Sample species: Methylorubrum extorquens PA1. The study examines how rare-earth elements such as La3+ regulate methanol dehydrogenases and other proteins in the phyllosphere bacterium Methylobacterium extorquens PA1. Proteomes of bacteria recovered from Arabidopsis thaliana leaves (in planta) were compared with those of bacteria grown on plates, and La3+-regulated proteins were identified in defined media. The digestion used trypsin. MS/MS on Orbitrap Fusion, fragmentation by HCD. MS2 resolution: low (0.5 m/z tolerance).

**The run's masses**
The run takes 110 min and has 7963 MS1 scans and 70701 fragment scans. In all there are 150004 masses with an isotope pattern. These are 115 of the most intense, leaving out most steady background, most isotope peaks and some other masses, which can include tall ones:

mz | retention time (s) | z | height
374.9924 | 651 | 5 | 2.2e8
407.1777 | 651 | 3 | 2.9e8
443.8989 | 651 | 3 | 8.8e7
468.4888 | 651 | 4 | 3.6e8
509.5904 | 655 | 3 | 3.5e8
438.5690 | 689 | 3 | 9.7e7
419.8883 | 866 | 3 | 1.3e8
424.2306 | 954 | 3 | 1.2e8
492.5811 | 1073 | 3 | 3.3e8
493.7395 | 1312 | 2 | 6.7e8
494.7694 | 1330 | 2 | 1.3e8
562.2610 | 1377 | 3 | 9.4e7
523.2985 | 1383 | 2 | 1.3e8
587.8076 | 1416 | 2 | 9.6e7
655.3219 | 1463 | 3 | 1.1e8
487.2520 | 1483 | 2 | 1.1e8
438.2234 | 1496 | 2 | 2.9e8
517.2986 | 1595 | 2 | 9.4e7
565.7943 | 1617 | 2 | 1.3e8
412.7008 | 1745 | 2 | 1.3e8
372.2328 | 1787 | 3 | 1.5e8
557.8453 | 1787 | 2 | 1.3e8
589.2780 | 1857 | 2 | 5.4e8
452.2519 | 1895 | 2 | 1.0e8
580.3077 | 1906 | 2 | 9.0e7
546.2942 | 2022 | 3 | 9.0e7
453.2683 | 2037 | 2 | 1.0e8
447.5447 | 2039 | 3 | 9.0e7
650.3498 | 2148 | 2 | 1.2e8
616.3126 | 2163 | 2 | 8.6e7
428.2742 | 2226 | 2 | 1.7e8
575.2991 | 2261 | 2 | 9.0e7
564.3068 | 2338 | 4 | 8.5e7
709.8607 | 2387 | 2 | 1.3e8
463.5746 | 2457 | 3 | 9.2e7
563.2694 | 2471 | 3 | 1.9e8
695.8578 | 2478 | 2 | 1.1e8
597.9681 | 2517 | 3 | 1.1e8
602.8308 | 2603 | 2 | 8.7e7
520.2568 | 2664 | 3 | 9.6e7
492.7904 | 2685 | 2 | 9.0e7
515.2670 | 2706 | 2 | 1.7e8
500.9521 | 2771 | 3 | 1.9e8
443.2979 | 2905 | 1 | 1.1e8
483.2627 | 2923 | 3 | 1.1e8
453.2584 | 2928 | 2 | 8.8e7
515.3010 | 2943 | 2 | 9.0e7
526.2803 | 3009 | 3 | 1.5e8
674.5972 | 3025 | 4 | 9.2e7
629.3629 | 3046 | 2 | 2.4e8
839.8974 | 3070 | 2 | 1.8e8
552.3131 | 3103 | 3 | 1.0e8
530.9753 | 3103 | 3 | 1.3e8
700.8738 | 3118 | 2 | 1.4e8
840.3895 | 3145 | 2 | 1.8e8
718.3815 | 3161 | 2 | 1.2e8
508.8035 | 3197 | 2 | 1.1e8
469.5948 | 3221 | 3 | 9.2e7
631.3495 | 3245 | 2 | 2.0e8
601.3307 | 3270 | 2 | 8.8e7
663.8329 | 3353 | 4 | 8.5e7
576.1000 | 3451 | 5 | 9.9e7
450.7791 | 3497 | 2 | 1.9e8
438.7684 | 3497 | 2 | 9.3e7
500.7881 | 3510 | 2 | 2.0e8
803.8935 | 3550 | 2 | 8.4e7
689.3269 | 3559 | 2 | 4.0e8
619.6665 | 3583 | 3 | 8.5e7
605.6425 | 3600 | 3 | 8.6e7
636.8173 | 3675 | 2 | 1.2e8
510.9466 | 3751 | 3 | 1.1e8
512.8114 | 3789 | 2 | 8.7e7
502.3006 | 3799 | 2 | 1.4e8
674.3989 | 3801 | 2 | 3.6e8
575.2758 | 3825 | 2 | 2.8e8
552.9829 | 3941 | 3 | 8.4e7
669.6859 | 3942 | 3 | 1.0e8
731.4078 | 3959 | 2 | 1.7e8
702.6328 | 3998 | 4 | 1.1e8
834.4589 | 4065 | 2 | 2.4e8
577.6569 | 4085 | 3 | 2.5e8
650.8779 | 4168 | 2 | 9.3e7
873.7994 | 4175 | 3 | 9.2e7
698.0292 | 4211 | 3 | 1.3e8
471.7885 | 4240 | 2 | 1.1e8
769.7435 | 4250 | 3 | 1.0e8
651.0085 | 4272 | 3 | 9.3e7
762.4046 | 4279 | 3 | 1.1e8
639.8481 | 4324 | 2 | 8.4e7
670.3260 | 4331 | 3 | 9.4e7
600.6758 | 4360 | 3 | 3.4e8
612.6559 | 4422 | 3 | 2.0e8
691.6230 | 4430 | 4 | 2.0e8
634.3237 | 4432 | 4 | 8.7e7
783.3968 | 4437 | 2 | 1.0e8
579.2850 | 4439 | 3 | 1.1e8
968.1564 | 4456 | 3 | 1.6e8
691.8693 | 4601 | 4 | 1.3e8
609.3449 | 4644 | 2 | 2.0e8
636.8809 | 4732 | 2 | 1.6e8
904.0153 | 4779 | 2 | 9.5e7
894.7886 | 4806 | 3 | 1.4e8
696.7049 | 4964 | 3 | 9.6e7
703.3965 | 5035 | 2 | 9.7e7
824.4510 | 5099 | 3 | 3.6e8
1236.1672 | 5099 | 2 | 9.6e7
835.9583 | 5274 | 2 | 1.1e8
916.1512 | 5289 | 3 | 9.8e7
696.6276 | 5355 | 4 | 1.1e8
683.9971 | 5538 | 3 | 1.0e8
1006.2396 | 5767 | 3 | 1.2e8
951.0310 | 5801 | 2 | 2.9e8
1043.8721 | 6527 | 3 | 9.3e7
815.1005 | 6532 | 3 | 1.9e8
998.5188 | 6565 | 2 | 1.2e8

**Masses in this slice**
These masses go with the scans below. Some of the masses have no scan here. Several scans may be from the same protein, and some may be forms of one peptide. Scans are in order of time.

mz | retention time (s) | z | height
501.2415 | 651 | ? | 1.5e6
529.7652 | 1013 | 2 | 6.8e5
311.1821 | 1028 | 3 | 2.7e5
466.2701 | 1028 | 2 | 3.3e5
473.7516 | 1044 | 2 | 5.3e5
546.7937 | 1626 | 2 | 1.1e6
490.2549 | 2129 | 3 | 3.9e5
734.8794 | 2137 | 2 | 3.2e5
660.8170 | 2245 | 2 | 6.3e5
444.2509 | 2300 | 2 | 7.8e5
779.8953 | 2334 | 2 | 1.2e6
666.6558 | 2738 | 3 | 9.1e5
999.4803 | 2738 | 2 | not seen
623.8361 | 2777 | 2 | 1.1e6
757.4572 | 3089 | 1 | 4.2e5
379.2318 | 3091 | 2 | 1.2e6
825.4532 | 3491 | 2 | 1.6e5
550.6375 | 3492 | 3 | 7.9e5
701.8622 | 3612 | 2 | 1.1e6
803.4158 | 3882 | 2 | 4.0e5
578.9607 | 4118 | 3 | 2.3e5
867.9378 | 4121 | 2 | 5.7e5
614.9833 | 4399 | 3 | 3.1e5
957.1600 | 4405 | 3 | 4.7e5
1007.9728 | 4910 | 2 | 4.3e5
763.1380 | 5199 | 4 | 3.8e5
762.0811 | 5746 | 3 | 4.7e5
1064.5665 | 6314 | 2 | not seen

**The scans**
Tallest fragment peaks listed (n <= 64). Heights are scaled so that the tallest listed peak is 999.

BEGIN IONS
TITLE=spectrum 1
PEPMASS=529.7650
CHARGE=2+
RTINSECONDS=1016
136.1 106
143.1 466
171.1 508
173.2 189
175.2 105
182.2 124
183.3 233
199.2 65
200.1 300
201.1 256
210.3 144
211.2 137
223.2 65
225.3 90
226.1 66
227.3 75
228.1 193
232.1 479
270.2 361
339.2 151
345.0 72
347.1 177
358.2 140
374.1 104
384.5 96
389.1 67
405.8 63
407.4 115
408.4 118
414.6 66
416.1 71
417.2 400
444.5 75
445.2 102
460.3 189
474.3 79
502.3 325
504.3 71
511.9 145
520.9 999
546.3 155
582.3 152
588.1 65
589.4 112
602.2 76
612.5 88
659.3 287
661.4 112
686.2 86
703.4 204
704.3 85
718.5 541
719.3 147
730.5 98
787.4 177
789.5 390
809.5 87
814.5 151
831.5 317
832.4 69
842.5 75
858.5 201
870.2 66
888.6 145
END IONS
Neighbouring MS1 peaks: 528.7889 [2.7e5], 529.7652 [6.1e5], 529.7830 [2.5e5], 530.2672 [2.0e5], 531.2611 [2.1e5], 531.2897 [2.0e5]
Match: QVQNEIDGR
Estimated probability: 0.99
From: Apolipoprotein A1/A4/E (TK0001_0848, A0A2N9AJV8, Methylorubrum extorquens)
What each peak is: 520.9 [precursor-H2O++] | 232.1 [y2] | 831.5 [y7] | 200.1 [a2] | 703.4 [y6] | 228.1 [b2] | 460.3 [y4] | 347.1 [y3] | 582.3 [b5-NH3] | 339.2 [b3-NH3] | 210.3 [b2-H2O] | 589.4 [y5] | 175.2 [y1] | 809.5 [b7-H2O] | 704.3 [y6 isotope] | 416.1 [y7++] | 832.4 [y7 isotope]

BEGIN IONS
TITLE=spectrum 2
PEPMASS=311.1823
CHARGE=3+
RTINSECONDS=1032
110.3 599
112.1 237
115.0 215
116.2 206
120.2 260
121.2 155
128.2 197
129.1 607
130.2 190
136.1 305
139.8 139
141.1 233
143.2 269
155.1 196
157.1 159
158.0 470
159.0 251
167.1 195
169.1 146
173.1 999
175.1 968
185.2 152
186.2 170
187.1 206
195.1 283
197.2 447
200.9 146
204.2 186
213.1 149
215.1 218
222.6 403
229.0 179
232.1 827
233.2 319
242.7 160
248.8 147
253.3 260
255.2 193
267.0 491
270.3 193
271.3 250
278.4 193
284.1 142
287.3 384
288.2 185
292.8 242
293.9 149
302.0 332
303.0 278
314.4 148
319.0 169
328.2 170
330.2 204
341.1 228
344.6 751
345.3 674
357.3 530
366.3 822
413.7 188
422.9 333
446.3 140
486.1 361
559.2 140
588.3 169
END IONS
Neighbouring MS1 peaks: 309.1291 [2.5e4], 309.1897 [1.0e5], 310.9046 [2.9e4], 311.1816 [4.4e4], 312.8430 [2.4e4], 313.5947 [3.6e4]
Match: SLRETLGR
Estimated probability: 0.99
From: Apolipoprotein A1/A4/E (TK0001_0848, A0A2N9AJV8, Methylorubrum extorquens)
What each peak is: 173.1 [a2] | 175.1 [y1] | 232.1 [y2] | 366.3 [y6++] | 345.3 [y3] | 357.3 [b3] | 422.9 [y7++] | 328.2 [y3-NH3] | 157.1 [y1-H2O] | 446.3 [y4]

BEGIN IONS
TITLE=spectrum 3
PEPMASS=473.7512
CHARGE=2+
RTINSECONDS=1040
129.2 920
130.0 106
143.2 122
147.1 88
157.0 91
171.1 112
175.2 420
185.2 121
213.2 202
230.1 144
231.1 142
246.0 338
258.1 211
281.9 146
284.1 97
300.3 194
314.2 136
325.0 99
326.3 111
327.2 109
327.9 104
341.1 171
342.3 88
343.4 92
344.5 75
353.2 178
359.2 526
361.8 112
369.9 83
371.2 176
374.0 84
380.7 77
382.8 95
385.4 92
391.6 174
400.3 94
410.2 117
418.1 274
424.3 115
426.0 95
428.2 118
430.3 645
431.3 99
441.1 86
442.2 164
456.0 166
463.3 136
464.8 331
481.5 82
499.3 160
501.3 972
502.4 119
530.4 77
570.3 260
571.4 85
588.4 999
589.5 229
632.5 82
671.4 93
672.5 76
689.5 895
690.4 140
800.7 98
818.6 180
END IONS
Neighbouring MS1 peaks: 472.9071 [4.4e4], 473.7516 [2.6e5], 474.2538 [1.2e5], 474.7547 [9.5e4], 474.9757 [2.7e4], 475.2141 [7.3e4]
Match: GAETSAALAR
Estimated probability: 0.99
From: Apolipoprotein A1/A4/E (TK0001_0848, A0A2N9AJV8, Methylorubrum extorquens)
What each peak is: 588.4 [y6] | 501.3 [y5] | 129.2 [b2] | 689.5 [y7] | 430.3 [y4] | 359.2 [b4] | 175.2 [y1] | 246.0 [y2] | 464.8 [precursor-H2O++] | 570.3 [b7-H2O or y6-H2O] | 589.5 [y6 isotope] | 258.1 [b3] | 818.6 [y8] | 499.3 [b6-H2O] | 230.1 [a3] | 690.4 [y7 isotope] | 502.4 [y5 isotope] | 428.2 [b5-H2O] | 431.3 [y4 isotope] | 671.4 [y7-H2O]

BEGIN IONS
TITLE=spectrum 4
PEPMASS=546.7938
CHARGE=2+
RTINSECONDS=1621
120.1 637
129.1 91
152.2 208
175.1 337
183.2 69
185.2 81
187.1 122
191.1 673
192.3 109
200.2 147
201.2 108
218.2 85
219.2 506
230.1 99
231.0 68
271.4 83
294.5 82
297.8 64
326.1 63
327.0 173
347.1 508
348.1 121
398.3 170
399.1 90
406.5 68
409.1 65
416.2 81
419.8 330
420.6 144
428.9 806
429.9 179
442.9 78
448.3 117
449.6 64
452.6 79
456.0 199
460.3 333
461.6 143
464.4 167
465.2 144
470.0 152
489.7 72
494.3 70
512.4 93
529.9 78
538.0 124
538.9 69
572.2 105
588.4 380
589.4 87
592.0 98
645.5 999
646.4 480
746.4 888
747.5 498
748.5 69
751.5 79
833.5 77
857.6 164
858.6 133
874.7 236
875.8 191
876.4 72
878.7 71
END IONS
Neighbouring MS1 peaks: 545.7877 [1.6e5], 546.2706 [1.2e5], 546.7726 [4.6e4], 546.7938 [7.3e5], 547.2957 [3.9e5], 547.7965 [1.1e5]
Match: FAQTGGAITAR
Estimated probability: 0.99
From: Apolipoprotein A1/A4/E (TK0001_0848, A0A2N9AJV8, Methylorubrum extorquens)
What each peak is: 645.5 [y7] | 746.4 [y8] | 191.1 [a2] | 347.1 [b3 or y3] | 219.2 [b2] | 747.5 [y8 isotope] | 646.4 [y7 isotope] | 588.4 [y6] | 175.1 [y1] | 460.3 [y4] | 874.7 [y9] | 857.6 [y9-NH3] | 538.0 [precursor-H2O++] | 448.3 [b4] | 589.4 [y6 isotope]

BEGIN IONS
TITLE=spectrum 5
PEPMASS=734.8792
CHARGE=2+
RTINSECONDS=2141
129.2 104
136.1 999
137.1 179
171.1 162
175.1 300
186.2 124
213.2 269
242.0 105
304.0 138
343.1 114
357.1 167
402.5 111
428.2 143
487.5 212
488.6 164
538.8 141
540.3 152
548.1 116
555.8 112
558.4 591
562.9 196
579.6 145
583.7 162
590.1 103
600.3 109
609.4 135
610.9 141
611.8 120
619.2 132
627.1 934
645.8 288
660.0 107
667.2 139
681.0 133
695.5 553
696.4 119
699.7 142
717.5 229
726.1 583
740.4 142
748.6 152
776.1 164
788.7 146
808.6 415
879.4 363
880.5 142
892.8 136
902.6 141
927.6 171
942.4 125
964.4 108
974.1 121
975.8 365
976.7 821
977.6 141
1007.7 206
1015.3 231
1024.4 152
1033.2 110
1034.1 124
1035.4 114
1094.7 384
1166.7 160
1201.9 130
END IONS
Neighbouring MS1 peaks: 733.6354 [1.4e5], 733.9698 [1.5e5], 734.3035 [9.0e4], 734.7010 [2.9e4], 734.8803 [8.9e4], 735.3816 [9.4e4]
Match: SESASQALHAAIQR
Estimated probability: 0.99
From: Apolipoprotein A1/A4/E (TK0001_0848, A0A2N9AJV8, Methylorubrum extorquens)
What each peak is: 627.1 [y12++] | 558.4 [y5] | 726.1 [precursor-H2O++] | 695.5 [y6] | 808.6 [y7] | 1094.7 [y10] | 879.4 [y8] | 175.1 [y1] | 487.5 [y4] | 1007.7 [y9] | 1166.7 [b12] | 540.3 [y5-H2O] | 880.5 [y8 isotope] | 696.4 [y6 isotope] | 548.1 [y10++]

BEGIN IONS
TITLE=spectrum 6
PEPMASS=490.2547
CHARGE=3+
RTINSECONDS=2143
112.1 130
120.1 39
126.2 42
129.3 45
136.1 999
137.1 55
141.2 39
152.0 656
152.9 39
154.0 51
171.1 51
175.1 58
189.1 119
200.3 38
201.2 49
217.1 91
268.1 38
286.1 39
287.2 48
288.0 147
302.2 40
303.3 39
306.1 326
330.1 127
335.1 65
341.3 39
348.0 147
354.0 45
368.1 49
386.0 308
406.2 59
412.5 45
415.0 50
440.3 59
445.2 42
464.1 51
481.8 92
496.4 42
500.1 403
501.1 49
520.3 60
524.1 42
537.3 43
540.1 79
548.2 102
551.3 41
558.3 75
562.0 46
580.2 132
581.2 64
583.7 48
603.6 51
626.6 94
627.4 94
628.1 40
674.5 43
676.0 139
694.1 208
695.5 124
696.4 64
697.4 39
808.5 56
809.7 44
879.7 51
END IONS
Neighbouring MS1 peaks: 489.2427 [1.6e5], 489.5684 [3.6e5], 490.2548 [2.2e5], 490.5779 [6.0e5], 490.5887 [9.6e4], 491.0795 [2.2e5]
Same neutral mass as scan 5, at another charge and at about the same time. The peaks in common include scan 5's y1, y5, y6, y7, y10++ and y12++.
Match: SESASQALHAAIQR
Estimated probability: 0.99
From: Apolipoprotein A1/A4/E (TK0001_0848, A0A2N9AJV8, Methylorubrum extorquens)
What each peak is: 152.0 [y2++] | 695.5 [y6] | 189.1 [a2] | 548.2 [y10++] | 626.6 [y12++] | 217.1 [b2] | 558.3 [y5] | 696.4 [y6 isotope] | 440.3 [y8++] | 175.1 [y1] | 808.5 [y7]

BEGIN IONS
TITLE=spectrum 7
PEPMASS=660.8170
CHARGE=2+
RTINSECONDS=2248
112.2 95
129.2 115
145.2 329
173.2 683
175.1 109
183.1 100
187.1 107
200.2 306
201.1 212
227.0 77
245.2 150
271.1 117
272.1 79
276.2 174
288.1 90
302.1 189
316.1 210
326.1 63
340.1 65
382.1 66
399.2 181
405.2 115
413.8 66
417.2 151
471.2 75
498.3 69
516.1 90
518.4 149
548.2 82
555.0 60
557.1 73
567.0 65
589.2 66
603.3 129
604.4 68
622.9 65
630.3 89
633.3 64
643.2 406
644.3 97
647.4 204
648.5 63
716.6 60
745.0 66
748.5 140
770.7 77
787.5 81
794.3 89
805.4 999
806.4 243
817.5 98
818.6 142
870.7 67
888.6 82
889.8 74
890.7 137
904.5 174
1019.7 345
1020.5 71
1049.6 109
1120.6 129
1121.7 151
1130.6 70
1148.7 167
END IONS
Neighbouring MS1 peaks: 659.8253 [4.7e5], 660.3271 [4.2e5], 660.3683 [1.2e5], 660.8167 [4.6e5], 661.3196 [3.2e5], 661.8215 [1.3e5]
Match: TAEDVGTELETR
Estimated probability: 0.99
From: Apolipoprotein A1/A4/E (TK0001_0848, A0A2N9AJV8, Methylorubrum extorquens)
What each peak is: 805.4 [y7] | 173.2 [b2] | 1019.7 [y9] | 145.2 [a2] | 806.4 [y7 isotope] | 647.4 [y5] | 302.1 [b3] | 399.2 [b4-H2O] | 276.2 [y2] | 904.5 [y8] | 1148.7 [y10] | 417.2 [b4] | 518.4 [y4] | 748.5 [y6] | 405.2 [y3] | 175.1 [y1] | 516.1 [b5] | 630.3 [y5-NH3] | 787.5 [y7-H2O] | 1130.6 [y10-H2O] | 498.3 [b5-H2O] | 648.5 [y5 isotope]

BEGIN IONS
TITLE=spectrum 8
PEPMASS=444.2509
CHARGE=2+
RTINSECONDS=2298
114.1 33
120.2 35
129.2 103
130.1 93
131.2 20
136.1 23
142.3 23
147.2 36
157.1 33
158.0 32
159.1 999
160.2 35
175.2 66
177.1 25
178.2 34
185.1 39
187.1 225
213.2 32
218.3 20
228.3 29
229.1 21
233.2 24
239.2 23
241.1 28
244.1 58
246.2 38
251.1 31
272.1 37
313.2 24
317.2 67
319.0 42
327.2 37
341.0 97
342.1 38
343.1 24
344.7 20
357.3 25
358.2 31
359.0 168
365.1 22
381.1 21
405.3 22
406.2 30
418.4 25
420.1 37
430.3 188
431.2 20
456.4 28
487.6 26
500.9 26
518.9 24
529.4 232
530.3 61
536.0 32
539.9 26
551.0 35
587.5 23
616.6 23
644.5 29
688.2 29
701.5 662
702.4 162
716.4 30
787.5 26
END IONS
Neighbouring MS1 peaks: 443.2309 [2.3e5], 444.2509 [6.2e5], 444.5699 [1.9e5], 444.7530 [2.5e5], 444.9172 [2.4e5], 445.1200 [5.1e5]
Match: SVGDVLAAR
Estimated probability: 0.99
From: a variant or close relative of Apolipoprotein A1/A4/E (TK0001_0848, A0A2N9AJV8, Methylorubrum extorquens)
What each peak is: 159.1 [a2] | 701.5 [y7] | 529.4 [y5] | 187.1 [b2] | 430.3 [y4] | 359.0 [b4] | 702.4 [y7 isotope] | 341.0 [b4-H2O] | 317.2 [y3] | 175.2 [y1] | 530.3 [y5 isotope] | 244.1 [b3] | 246.2 [y2] | 157.1 [y1-H2O] | 644.5 [y6] | 431.2 [y4 isotope]

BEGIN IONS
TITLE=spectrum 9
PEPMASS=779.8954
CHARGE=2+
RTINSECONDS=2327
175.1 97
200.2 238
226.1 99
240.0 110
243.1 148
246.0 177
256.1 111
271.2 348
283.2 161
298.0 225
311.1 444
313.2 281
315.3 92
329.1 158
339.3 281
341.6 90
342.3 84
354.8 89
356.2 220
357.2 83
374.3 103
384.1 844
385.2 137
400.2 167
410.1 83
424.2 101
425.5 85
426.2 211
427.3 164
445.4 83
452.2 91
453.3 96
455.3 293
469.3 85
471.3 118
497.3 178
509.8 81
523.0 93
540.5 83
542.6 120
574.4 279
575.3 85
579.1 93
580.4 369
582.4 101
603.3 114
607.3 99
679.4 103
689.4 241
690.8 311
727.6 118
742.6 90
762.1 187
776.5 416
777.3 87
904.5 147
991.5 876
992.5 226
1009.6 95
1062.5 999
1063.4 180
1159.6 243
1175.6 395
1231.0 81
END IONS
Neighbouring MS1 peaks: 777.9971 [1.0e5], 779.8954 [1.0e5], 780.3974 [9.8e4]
Match: GAAALIASQSDEAQAR
Estimated probability: 0.99
From: Apolipoprotein A1/A4/E (TK0001_0848, A0A2N9AJV8, Methylorubrum extorquens)
What each peak is: 1062.5 [y10] | 991.5 [y9] | 384.1 [b5] | 776.5 [y7] | 1175.6 [y11] | 271.2 [b4] | 574.4 [y5] | 689.4 [y6] | 200.2 [b3] | 992.5 [y9 isotope] | 356.2 [a5 or y3-H2O] | 1063.4 [y10 isotope] | 497.3 [b6] | 904.5 [y8] | 385.2 [b5 isotope] | 374.3 [y3] | 175.1 [y1] | 777.3 [y7 isotope] | 469.3 [a6] | 575.3 [y5 isotope] | 445.4 [y4]

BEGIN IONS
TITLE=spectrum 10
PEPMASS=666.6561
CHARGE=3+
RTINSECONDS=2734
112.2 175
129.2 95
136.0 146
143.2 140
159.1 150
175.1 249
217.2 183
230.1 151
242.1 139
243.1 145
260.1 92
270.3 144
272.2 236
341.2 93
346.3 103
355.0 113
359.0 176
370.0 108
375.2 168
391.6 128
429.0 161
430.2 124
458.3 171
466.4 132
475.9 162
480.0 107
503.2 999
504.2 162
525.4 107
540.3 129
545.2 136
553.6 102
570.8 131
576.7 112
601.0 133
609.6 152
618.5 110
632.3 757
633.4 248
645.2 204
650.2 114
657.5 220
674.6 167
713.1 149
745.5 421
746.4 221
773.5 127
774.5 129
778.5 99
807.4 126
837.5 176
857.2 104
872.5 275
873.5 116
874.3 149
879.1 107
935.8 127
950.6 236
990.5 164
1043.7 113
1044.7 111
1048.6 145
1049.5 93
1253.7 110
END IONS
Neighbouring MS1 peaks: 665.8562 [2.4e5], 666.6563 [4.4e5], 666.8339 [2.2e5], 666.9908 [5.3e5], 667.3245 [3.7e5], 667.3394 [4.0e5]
Match: GAIAGSHENLSSELEGAAER
Estimated probability: 0.99
From: Apolipoprotein A1/A4/E (TK0001_0848, A0A2N9AJV8, Methylorubrum extorquens)
What each peak is: 503.2 [y5] | 632.3 [y6] | 745.5 [y7] | 175.1 [y1] | 633.4 [y6 isotope] | 950.6 [b10] | 746.4 [y7 isotope] | 837.5 [b9] | 375.2 [y3] | 504.2 [y5 isotope] | 475.9 [b10++] | 874.3 [y8] | 1048.6 [y10] | 242.1 [b3] | 935.8 [y18++] | 1253.7 [b13] | 370.0 [b5] | 879.1 [y17++] | 129.2 [b2] | 1049.5 [y10 isotope]

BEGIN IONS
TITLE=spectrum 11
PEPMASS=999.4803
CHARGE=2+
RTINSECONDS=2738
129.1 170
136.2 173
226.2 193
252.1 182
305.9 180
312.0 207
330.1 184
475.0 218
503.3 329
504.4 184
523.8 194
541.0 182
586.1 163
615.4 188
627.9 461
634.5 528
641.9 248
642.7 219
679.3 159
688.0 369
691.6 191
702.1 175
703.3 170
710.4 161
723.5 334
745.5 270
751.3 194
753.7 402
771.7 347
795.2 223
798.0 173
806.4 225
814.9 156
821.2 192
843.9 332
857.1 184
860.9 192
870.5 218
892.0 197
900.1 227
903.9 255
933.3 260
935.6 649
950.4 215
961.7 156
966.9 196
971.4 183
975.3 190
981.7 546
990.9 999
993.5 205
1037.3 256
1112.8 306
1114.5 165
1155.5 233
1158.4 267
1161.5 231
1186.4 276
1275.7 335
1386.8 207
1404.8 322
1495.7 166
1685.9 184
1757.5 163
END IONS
Same neutral mass as scan 10, in a different charge state and at about the same time. The peaks in common include scan 10's b2, b10, y5, y7 and y18++.
Match: GAIAGSHENLSSELEGAAER
Estimated probability: 0.99
From: Apolipoprotein A1/A4/E (TK0001_0848, A0A2N9AJV8, Methylorubrum extorquens)
What each peak is: 990.9 [precursor-H2O++] | 935.6 [y18++] | 771.7 [y14++] | 1275.7 [y12] | 723.5 [b8] | 843.9 [y16++] | 503.3 [y5] | 1404.8 [y13] | 745.5 [y7] | 1037.3 [b11] | 1161.5 [y11] | 950.4 [b10] | 1386.8 [y13-H2O] | 615.4 [y6-NH3] | 1685.9 [y16] | 971.4 [y19++] | 129.1 [b2] | 1495.7 [b15] | 961.7 [y9] | 814.9 [y15++]

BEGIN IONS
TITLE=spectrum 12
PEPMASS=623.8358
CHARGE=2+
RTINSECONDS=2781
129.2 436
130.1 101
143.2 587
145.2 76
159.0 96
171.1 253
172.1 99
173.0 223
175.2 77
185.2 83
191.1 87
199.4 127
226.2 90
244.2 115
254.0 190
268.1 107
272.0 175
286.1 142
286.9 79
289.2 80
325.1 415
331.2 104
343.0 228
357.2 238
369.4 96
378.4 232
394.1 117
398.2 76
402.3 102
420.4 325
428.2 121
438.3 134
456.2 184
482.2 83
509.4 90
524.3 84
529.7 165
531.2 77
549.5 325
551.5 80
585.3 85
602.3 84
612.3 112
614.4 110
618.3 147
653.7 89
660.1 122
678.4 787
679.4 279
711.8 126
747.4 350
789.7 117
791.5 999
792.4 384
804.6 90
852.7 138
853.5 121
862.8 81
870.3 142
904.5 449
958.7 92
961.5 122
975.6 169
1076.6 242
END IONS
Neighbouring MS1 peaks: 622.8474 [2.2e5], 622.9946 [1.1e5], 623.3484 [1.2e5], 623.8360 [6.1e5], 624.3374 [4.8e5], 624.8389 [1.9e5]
Match: AVTALIEEGTSR
Estimated probability: 0.99
From: a variant or close relative of Apolipoprotein A1/A4/E (TK0001_0848, A0A2N9AJV8, Methylorubrum extorquens)
What each peak is: 791.5 [y7] | 678.4 [y6] | 143.2 [a2] | 904.5 [y8] | 325.1 [b4-H2O] | 792.4 [y7 isotope] | 420.4 [y4] | 549.5 [y5] | 679.4 [y6 isotope] | 171.1 [b2] | 1076.6 [y10] | 254.0 [b3-H2O] | 456.2 [b5] | 272.0 [b3] | 975.6 [y9] | 438.3 [b5-H2O] | 428.2 [a5] | 244.2 [a3 or y2-H2O] | 402.3 [y4-H2O] | 551.5 [b6-H2O] | 531.2 [y5-H2O] | 175.2 [y1]

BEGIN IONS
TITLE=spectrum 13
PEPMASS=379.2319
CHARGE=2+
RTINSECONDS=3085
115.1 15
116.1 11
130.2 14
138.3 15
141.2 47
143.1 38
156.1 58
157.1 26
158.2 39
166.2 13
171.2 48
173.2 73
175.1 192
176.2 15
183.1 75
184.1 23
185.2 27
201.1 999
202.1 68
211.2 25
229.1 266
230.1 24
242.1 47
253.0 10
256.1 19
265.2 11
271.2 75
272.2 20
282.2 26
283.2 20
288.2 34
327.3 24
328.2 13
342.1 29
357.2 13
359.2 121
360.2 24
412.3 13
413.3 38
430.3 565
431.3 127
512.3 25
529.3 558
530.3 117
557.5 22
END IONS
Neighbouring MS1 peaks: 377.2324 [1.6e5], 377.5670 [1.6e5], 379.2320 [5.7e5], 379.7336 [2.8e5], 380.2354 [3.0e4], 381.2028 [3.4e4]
Match: DLVAALR
Estimated probability: 0.85
From: Accessory factor UbiK family protein (BK022_25400, A0A1S1P0E7, Methylorubrum extorquens)
What each peak is: 201.1 [a2] | 430.3 [y4] | 529.3 [y5] | 229.1 [b2] | 175.1 [y1] | 431.3 [y4 isotope] | 359.2 [y3] | 530.3 [y5 isotope] | 271.2 [y2-NH3] | 413.3 [y4-NH3] | 288.2 [y2] | 512.3 [y5-NH3] | 211.2 [b2-H2O] | 360.2 [y3 isotope]

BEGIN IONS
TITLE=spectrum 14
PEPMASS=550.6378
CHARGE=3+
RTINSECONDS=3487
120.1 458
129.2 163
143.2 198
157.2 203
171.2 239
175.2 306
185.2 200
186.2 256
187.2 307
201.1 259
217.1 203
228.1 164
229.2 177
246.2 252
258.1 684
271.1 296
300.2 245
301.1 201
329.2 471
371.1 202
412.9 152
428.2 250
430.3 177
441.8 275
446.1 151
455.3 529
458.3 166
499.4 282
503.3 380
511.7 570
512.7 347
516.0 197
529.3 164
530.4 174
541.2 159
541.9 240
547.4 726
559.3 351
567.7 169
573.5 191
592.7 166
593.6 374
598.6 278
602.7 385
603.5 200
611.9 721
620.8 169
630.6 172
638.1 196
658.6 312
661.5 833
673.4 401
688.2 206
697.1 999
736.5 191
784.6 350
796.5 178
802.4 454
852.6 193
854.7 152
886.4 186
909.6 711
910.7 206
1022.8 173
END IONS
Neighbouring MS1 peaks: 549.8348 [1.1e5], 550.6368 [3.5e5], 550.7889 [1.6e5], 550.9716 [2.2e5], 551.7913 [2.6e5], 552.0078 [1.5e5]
Match: SGLAVEALGGHVEAIAR
Estimated probability: 0.99
From: Apolipoprotein A1/A4/E (TK0001_0848, A0A2N9AJV8, Methylorubrum extorquens)
What each peak is: 697.1 [y14++] | 661.5 [y13++] | 547.4 [y11++] | 611.9 [y12++] | 909.6 [y9] | 258.1 [b3] | 511.7 [y10++] | 455.3 [y9++] | 329.2 [b4] | 559.3 [y5] | 658.6 [y6] | 175.2 [y1] | 246.2 [y2] | 428.2 [b5 or b10++] | 910.7 [y9 isotope] | 157.2 [y1-H2O] | 852.6 [y8] | 430.3 [y4] | 229.2 [y2-NH3] | 1022.8 [y10] | 529.3 [a6]

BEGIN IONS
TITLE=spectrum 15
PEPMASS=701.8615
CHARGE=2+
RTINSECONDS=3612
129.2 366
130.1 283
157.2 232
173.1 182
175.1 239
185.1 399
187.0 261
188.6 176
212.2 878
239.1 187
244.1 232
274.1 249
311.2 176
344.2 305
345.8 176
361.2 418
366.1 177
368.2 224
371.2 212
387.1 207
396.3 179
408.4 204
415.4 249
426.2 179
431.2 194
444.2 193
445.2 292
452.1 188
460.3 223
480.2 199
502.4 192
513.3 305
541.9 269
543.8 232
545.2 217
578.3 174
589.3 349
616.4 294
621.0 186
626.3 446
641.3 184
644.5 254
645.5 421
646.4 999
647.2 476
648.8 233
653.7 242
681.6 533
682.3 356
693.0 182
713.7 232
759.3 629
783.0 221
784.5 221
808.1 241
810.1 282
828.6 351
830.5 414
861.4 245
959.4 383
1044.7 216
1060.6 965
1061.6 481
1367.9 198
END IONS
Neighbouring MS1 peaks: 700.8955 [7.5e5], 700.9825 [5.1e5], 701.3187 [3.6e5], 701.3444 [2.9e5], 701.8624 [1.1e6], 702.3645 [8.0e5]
Match: GTAITEALGEVGER
Estimated probability: 0.99
From: Apolipoprotein A1/A4/E (TK0001_0848, A0A2N9AJV8, Methylorubrum extorquens)
What each peak is: 646.4 [y6] | 1060.6 [y10] | 212.2 [b3-H2O] | 759.3 [y7] | 1061.6 [y10 isotope] | 626.3 [b7-H2O] | 361.2 [y3] | 830.5 [y8] | 959.4 [y9] | 589.3 [y5] | 644.5 [b7] | 175.1 [y1] | 157.2 [y1-H2O] | 460.3 [y4] | 545.2 [a6] | 480.2 [y9++] | 444.2 [b5] | 693.0 [precursor-H2O++] | 426.2 [b5-H2O]

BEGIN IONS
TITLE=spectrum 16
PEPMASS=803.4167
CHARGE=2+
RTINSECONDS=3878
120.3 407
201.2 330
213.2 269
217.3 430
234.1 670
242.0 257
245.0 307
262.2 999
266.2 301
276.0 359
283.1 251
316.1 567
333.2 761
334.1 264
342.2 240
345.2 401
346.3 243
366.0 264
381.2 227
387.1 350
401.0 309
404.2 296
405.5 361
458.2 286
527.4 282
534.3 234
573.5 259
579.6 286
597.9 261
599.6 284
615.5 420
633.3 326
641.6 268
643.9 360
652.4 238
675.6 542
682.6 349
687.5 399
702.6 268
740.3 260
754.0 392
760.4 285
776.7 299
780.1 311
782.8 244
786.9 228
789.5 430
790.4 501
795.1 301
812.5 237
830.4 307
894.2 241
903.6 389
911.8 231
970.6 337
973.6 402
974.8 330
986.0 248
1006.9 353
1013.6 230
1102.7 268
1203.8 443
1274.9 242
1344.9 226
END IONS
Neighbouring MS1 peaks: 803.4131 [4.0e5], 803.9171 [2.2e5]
Match: NFAATGAAISEDIAVR
Estimated probability: 0.99
From: Apolipoprotein A1/A4/E (TK0001_0848, A0A2N9AJV8, Methylorubrum extorquens)
What each peak is: 262.2 [b2] | 333.2 [b3] | 234.1 [a2] | 316.1 [b3-NH3] | 789.5 [y7] | 120.3 [Imm-F] | 973.6 [y9] | 345.2 [y3] | 633.3 [b7] | 404.2 [b4] | 458.2 [y4] | 702.6 [y6] | 573.5 [y5] | 534.3 [a6] | 1344.9 [y14]

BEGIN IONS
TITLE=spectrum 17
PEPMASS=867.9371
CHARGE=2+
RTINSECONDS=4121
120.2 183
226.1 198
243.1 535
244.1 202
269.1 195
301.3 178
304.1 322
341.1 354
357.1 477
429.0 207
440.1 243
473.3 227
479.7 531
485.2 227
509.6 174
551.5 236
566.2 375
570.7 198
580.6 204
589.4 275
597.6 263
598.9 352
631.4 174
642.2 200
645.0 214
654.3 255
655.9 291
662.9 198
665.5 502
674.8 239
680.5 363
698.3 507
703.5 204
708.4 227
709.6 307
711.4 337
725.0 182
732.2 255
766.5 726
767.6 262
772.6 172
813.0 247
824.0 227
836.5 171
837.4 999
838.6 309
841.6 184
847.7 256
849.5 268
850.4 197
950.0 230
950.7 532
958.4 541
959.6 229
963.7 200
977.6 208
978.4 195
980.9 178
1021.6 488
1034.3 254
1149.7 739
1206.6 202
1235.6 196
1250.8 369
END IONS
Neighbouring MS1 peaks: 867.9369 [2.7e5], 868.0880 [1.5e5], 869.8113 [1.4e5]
Match: LENQTQALATVFDER
Estimated probability: 0.99
From: a variant or close relative of Apolipoprotein A1/A4/E (TK0001_0848, A0A2N9AJV8, Methylorubrum extorquens)
What each peak is: 837.4 [y7] | 1149.7 [y10] | 766.5 [y6] | 243.1 [b2] | 950.7 [y8] | 665.5 [y5] | 1021.6 [y9] | 357.1 [b3] | 566.2 [y4] | 1250.8 [y11] | 304.1 [y2] | 767.6 [y6 isotope] | 485.2 [b4] | 120.2 [Imm-F]

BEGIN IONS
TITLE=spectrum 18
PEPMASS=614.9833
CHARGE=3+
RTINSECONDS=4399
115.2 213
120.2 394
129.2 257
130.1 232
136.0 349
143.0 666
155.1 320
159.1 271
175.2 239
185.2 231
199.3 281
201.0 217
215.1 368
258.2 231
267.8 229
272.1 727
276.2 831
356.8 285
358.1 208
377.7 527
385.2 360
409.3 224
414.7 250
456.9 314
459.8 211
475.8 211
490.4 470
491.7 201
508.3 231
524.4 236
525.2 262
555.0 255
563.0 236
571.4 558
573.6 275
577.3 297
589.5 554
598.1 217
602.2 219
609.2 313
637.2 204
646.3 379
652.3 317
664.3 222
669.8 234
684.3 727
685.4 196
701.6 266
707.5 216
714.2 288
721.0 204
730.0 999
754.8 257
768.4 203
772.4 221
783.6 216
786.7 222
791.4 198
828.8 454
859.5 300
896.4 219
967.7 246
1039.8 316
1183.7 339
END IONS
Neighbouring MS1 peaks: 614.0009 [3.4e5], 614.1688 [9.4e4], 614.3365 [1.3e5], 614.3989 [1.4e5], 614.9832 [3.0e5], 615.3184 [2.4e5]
Match: AAEIGESFAALVGHVDTR
Estimated probability: 0.99
From: Apolipoprotein A1/A4/E (TK0001_0848, A0A2N9AJV8, Methylorubrum extorquens)
What each peak is: 730.0 [y14++] | 276.2 [y2] | 272.1 [b3] | 684.3 [y6] | 143.0 [b2] | 571.4 [b6 or b12-H2O++] | 490.4 [y4] | 120.2 [Imm-F] | 385.2 [b4] | 701.6 [y13++] | 175.2 [y1] | 258.2 [y2-H2O] | 786.7 [y15++] | 896.4 [y8] | 783.6 [y7] | 115.2 [a2] | 721.0 [y14-H2O++] | 637.2 [y12++] | 685.4 [y6 isotope]

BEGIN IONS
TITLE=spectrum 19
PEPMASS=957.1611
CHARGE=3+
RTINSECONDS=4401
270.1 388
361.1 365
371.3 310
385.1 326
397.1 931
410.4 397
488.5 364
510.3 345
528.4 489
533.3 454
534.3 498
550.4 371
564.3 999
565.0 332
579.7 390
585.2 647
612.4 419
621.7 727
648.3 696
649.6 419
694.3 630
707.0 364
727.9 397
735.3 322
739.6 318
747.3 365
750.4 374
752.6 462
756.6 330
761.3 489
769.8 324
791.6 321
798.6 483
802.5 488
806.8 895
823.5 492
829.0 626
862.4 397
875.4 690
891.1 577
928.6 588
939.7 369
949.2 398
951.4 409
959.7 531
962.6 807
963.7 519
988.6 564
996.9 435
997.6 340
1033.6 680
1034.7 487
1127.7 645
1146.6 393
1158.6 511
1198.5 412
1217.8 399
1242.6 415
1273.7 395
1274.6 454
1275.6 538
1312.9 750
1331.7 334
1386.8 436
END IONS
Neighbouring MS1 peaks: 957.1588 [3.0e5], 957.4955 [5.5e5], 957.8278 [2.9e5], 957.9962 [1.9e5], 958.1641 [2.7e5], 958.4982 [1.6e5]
Match: IEAAASRVDDVIAVQGGALASNLDTAGER
Estimated probability: 0.99
From: Apolipoprotein A1/A4/E (TK0001_0848, A0A2N9AJV8, Methylorubrum extorquens)
What each peak is: 564.3 [b11++] | 962.6 [y9] | 648.3 [y6] | 875.4 [y8] | 1033.6 [y10] | 1127.7 [b11] | 963.7 [y9 isotope] | 761.3 [y7] | 1034.7 [y10 isotope] | 798.6 [b16++ or b8] | 1274.6 [y13] | 533.3 [y5] | 951.4 [precursor-H2O+++] | 1217.8 [y12] | 862.4 [b18++] | 1146.6 [y11] | 361.1 [y3] | 1331.7 [y14] | 769.8 [b15++]

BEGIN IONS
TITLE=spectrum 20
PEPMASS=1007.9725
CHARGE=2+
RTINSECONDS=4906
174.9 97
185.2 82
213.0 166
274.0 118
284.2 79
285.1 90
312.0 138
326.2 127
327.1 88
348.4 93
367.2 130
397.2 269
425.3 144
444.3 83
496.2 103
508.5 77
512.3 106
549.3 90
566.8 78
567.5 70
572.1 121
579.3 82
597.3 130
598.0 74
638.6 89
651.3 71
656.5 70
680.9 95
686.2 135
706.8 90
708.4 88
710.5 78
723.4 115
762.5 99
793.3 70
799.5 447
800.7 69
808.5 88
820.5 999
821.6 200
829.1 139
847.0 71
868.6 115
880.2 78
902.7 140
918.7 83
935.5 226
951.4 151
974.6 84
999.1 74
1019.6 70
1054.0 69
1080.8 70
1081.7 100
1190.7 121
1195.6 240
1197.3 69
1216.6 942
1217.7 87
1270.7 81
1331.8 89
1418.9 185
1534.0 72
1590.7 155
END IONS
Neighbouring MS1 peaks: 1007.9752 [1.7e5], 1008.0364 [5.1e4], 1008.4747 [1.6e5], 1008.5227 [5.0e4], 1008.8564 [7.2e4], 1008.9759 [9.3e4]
Match: LPDVGDSDPLADPFSEAGGR
Estimated probability: 0.99
From: Apolipoprotein A1/A4/E (TK0001_0848, A0A2N9AJV8, Methylorubrum extorquens)
What each peak is: 820.5 [y8] | 1216.6 [y12] | 799.5 [b8] | 397.2 [a4] | 1195.6 [b12] | 935.5 [y9] | 821.6 [y8 isotope] | 1590.7 [y16] | 951.4 [y19++] | 425.3 [b4] | 597.3 [b6] | 326.2 [b3] | 723.4 [y7] | 1331.8 [y13] | 1217.7 [y12 isotope] | 579.3 [b6-H2O] | 999.1 [precursor-H2O++] | 656.5 [a7]

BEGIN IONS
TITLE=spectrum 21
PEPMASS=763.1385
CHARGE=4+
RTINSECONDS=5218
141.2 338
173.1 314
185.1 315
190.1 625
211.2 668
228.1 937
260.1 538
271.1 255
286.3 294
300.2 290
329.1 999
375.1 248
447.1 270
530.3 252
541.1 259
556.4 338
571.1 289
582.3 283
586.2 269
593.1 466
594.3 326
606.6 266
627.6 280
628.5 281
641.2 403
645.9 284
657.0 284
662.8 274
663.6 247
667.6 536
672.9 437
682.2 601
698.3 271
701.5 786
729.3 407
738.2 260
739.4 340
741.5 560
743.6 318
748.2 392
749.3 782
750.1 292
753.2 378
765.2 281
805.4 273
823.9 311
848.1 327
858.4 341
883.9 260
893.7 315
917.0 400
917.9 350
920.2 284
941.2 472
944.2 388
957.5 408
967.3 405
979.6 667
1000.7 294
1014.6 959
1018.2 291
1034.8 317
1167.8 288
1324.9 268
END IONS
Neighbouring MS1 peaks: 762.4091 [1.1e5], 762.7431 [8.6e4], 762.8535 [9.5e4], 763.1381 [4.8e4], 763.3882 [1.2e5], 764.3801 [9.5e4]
Match: not identified

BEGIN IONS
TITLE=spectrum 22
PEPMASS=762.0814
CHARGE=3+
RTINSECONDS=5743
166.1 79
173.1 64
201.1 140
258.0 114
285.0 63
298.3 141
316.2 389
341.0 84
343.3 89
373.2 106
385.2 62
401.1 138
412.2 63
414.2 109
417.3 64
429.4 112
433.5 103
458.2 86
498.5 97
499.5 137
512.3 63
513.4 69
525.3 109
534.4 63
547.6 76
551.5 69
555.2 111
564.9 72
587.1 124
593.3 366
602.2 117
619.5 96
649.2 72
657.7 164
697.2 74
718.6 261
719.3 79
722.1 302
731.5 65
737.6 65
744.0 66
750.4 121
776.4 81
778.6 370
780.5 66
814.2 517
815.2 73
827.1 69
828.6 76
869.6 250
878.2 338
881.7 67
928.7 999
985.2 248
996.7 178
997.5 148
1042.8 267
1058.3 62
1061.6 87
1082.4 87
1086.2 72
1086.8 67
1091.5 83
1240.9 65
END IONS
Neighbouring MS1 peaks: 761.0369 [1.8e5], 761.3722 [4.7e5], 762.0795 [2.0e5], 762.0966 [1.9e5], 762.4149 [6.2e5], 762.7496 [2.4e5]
Match: LSDITQALEQGGASLGALLDRR
Estimated probability: 0.99
From: Apolipoprotein A1/A4/E (TK0001_0848, A0A2N9AJV8, Methylorubrum extorquens)
What each peak is: 928.7 [y18++] | 814.2 [y16++] | 316.2 [b3] | 778.6 [y15++] | 593.3 [y12++] | 878.2 [y17++] | 722.1 [y14++] | 1042.8 [y20++] | 985.2 [y19++] | 657.7 [y13++] | 298.3 [b3-H2O] | 201.1 [b2] | 401.1 [y7++ or a4] | 429.4 [b4] | 619.5 [y18+++] | 166.1 [y2++] | 1086.2 [y21++] | 564.9 [y11++] | 173.1 [a2] | 512.3 [b5-H2O]

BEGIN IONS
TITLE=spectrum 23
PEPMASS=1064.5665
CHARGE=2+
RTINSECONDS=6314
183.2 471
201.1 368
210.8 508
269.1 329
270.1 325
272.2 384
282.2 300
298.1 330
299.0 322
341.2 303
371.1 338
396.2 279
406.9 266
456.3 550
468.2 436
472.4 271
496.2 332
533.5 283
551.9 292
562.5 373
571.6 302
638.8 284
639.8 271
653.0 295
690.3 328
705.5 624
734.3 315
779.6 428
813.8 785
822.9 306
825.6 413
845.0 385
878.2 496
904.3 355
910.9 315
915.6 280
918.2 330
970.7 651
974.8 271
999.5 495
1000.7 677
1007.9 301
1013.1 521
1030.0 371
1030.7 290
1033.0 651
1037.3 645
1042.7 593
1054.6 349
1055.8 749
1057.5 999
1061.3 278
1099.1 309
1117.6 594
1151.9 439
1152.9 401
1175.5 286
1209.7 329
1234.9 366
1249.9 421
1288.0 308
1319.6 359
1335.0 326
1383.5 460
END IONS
Match: not identified

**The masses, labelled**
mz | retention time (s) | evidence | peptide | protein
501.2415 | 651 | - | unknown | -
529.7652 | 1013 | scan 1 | QVQNEIDGR | Apolipoprotein A1/A4/E (A0A2N9AJV8)
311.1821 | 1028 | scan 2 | SLRETLGR | Apolipoprotein A1/A4/E (A0A2N9AJV8)
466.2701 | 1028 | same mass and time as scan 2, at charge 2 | SLRETLGR | Apolipoprotein A1/A4/E (A0A2N9AJV8)
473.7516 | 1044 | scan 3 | GAETSAALAR | Apolipoprotein A1/A4/E (A0A2N9AJV8)
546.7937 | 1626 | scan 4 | FAQTGGAITAR | Apolipoprotein A1/A4/E (A0A2N9AJV8)
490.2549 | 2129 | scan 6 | SESASQALHAAIQR | Apolipoprotein A1/A4/E (A0A2N9AJV8)
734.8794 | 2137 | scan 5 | SESASQALHAAIQR | Apolipoprotein A1/A4/E (A0A2N9AJV8)
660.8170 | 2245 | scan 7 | TAEDVGTELETR | Apolipoprotein A1/A4/E (A0A2N9AJV8)
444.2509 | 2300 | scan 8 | SVGDVLAAR | a variant or close relative of Apolipoprotein A1/A4/E (A0A2N9AJV8)
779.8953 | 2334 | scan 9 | GAAALIASQSDEAQAR | Apolipoprotein A1/A4/E (A0A2N9AJV8)
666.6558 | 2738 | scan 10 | GAIAGSHENLSSELEGAAER | Apolipoprotein A1/A4/E (A0A2N9AJV8)
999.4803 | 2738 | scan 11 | GAIAGSHENLSSELEGAAER | Apolipoprotein A1/A4/E (A0A2N9AJV8)
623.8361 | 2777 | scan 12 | AVTALIEEGTSR | a variant or close relative of Apolipoprotein A1/A4/E (A0A2N9AJV8)
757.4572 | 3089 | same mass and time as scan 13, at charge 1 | DLVAALR | Accessory factor UbiK family protein (A0A1S1P0E7)
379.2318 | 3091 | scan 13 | DLVAALR | Accessory factor UbiK family protein (A0A1S1P0E7)
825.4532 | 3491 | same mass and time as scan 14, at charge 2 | SGLAVEALGGHVEAIAR | Apolipoprotein A1/A4/E (A0A2N9AJV8)
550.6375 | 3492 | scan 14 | SGLAVEALGGHVEAIAR | Apolipoprotein A1/A4/E (A0A2N9AJV8)
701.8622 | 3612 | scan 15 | GTAITEALGEVGER | Apolipoprotein A1/A4/E (A0A2N9AJV8)
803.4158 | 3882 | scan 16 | NFAATGAAISEDIAVR | Apolipoprotein A1/A4/E (A0A2N9AJV8)
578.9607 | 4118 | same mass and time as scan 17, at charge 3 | LENQTQALATVFDER | a variant or close relative of Apolipoprotein A1/A4/E (A0A2N9AJV8)
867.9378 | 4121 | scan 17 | LENQTQALATVFDER | a variant or close relative of Apolipoprotein A1/A4/E (A0A2N9AJV8)
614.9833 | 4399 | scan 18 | AAEIGESFAALVGHVDTR | Apolipoprotein A1/A4/E (A0A2N9AJV8)
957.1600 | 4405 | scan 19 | IEAAASRVDDVIAVQGGALASNLDTAGER | Apolipoprotein A1/A4/E (A0A2N9AJV8)
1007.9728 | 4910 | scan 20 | LPDVGDSDPLADPFSEAGGR | Apolipoprotein A1/A4/E (A0A2N9AJV8)
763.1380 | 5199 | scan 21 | unknown | -
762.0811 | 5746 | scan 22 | LSDITQALEQGGASLGALLDRR | Apolipoprotein A1/A4/E (A0A2N9AJV8)
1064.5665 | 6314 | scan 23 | unknown | -

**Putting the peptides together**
- Scans 1, 2, 3, 4, 5, 6, 7, 8, 9, 10, 11, 12, 14, 15, 16, 17, 18, 19, 20 and 22: 18 peptides of Apolipoprotein A1/A4/E (TK0001_0848, A0A2N9AJV8, Methylorubrum extorquens) or of its close relatives.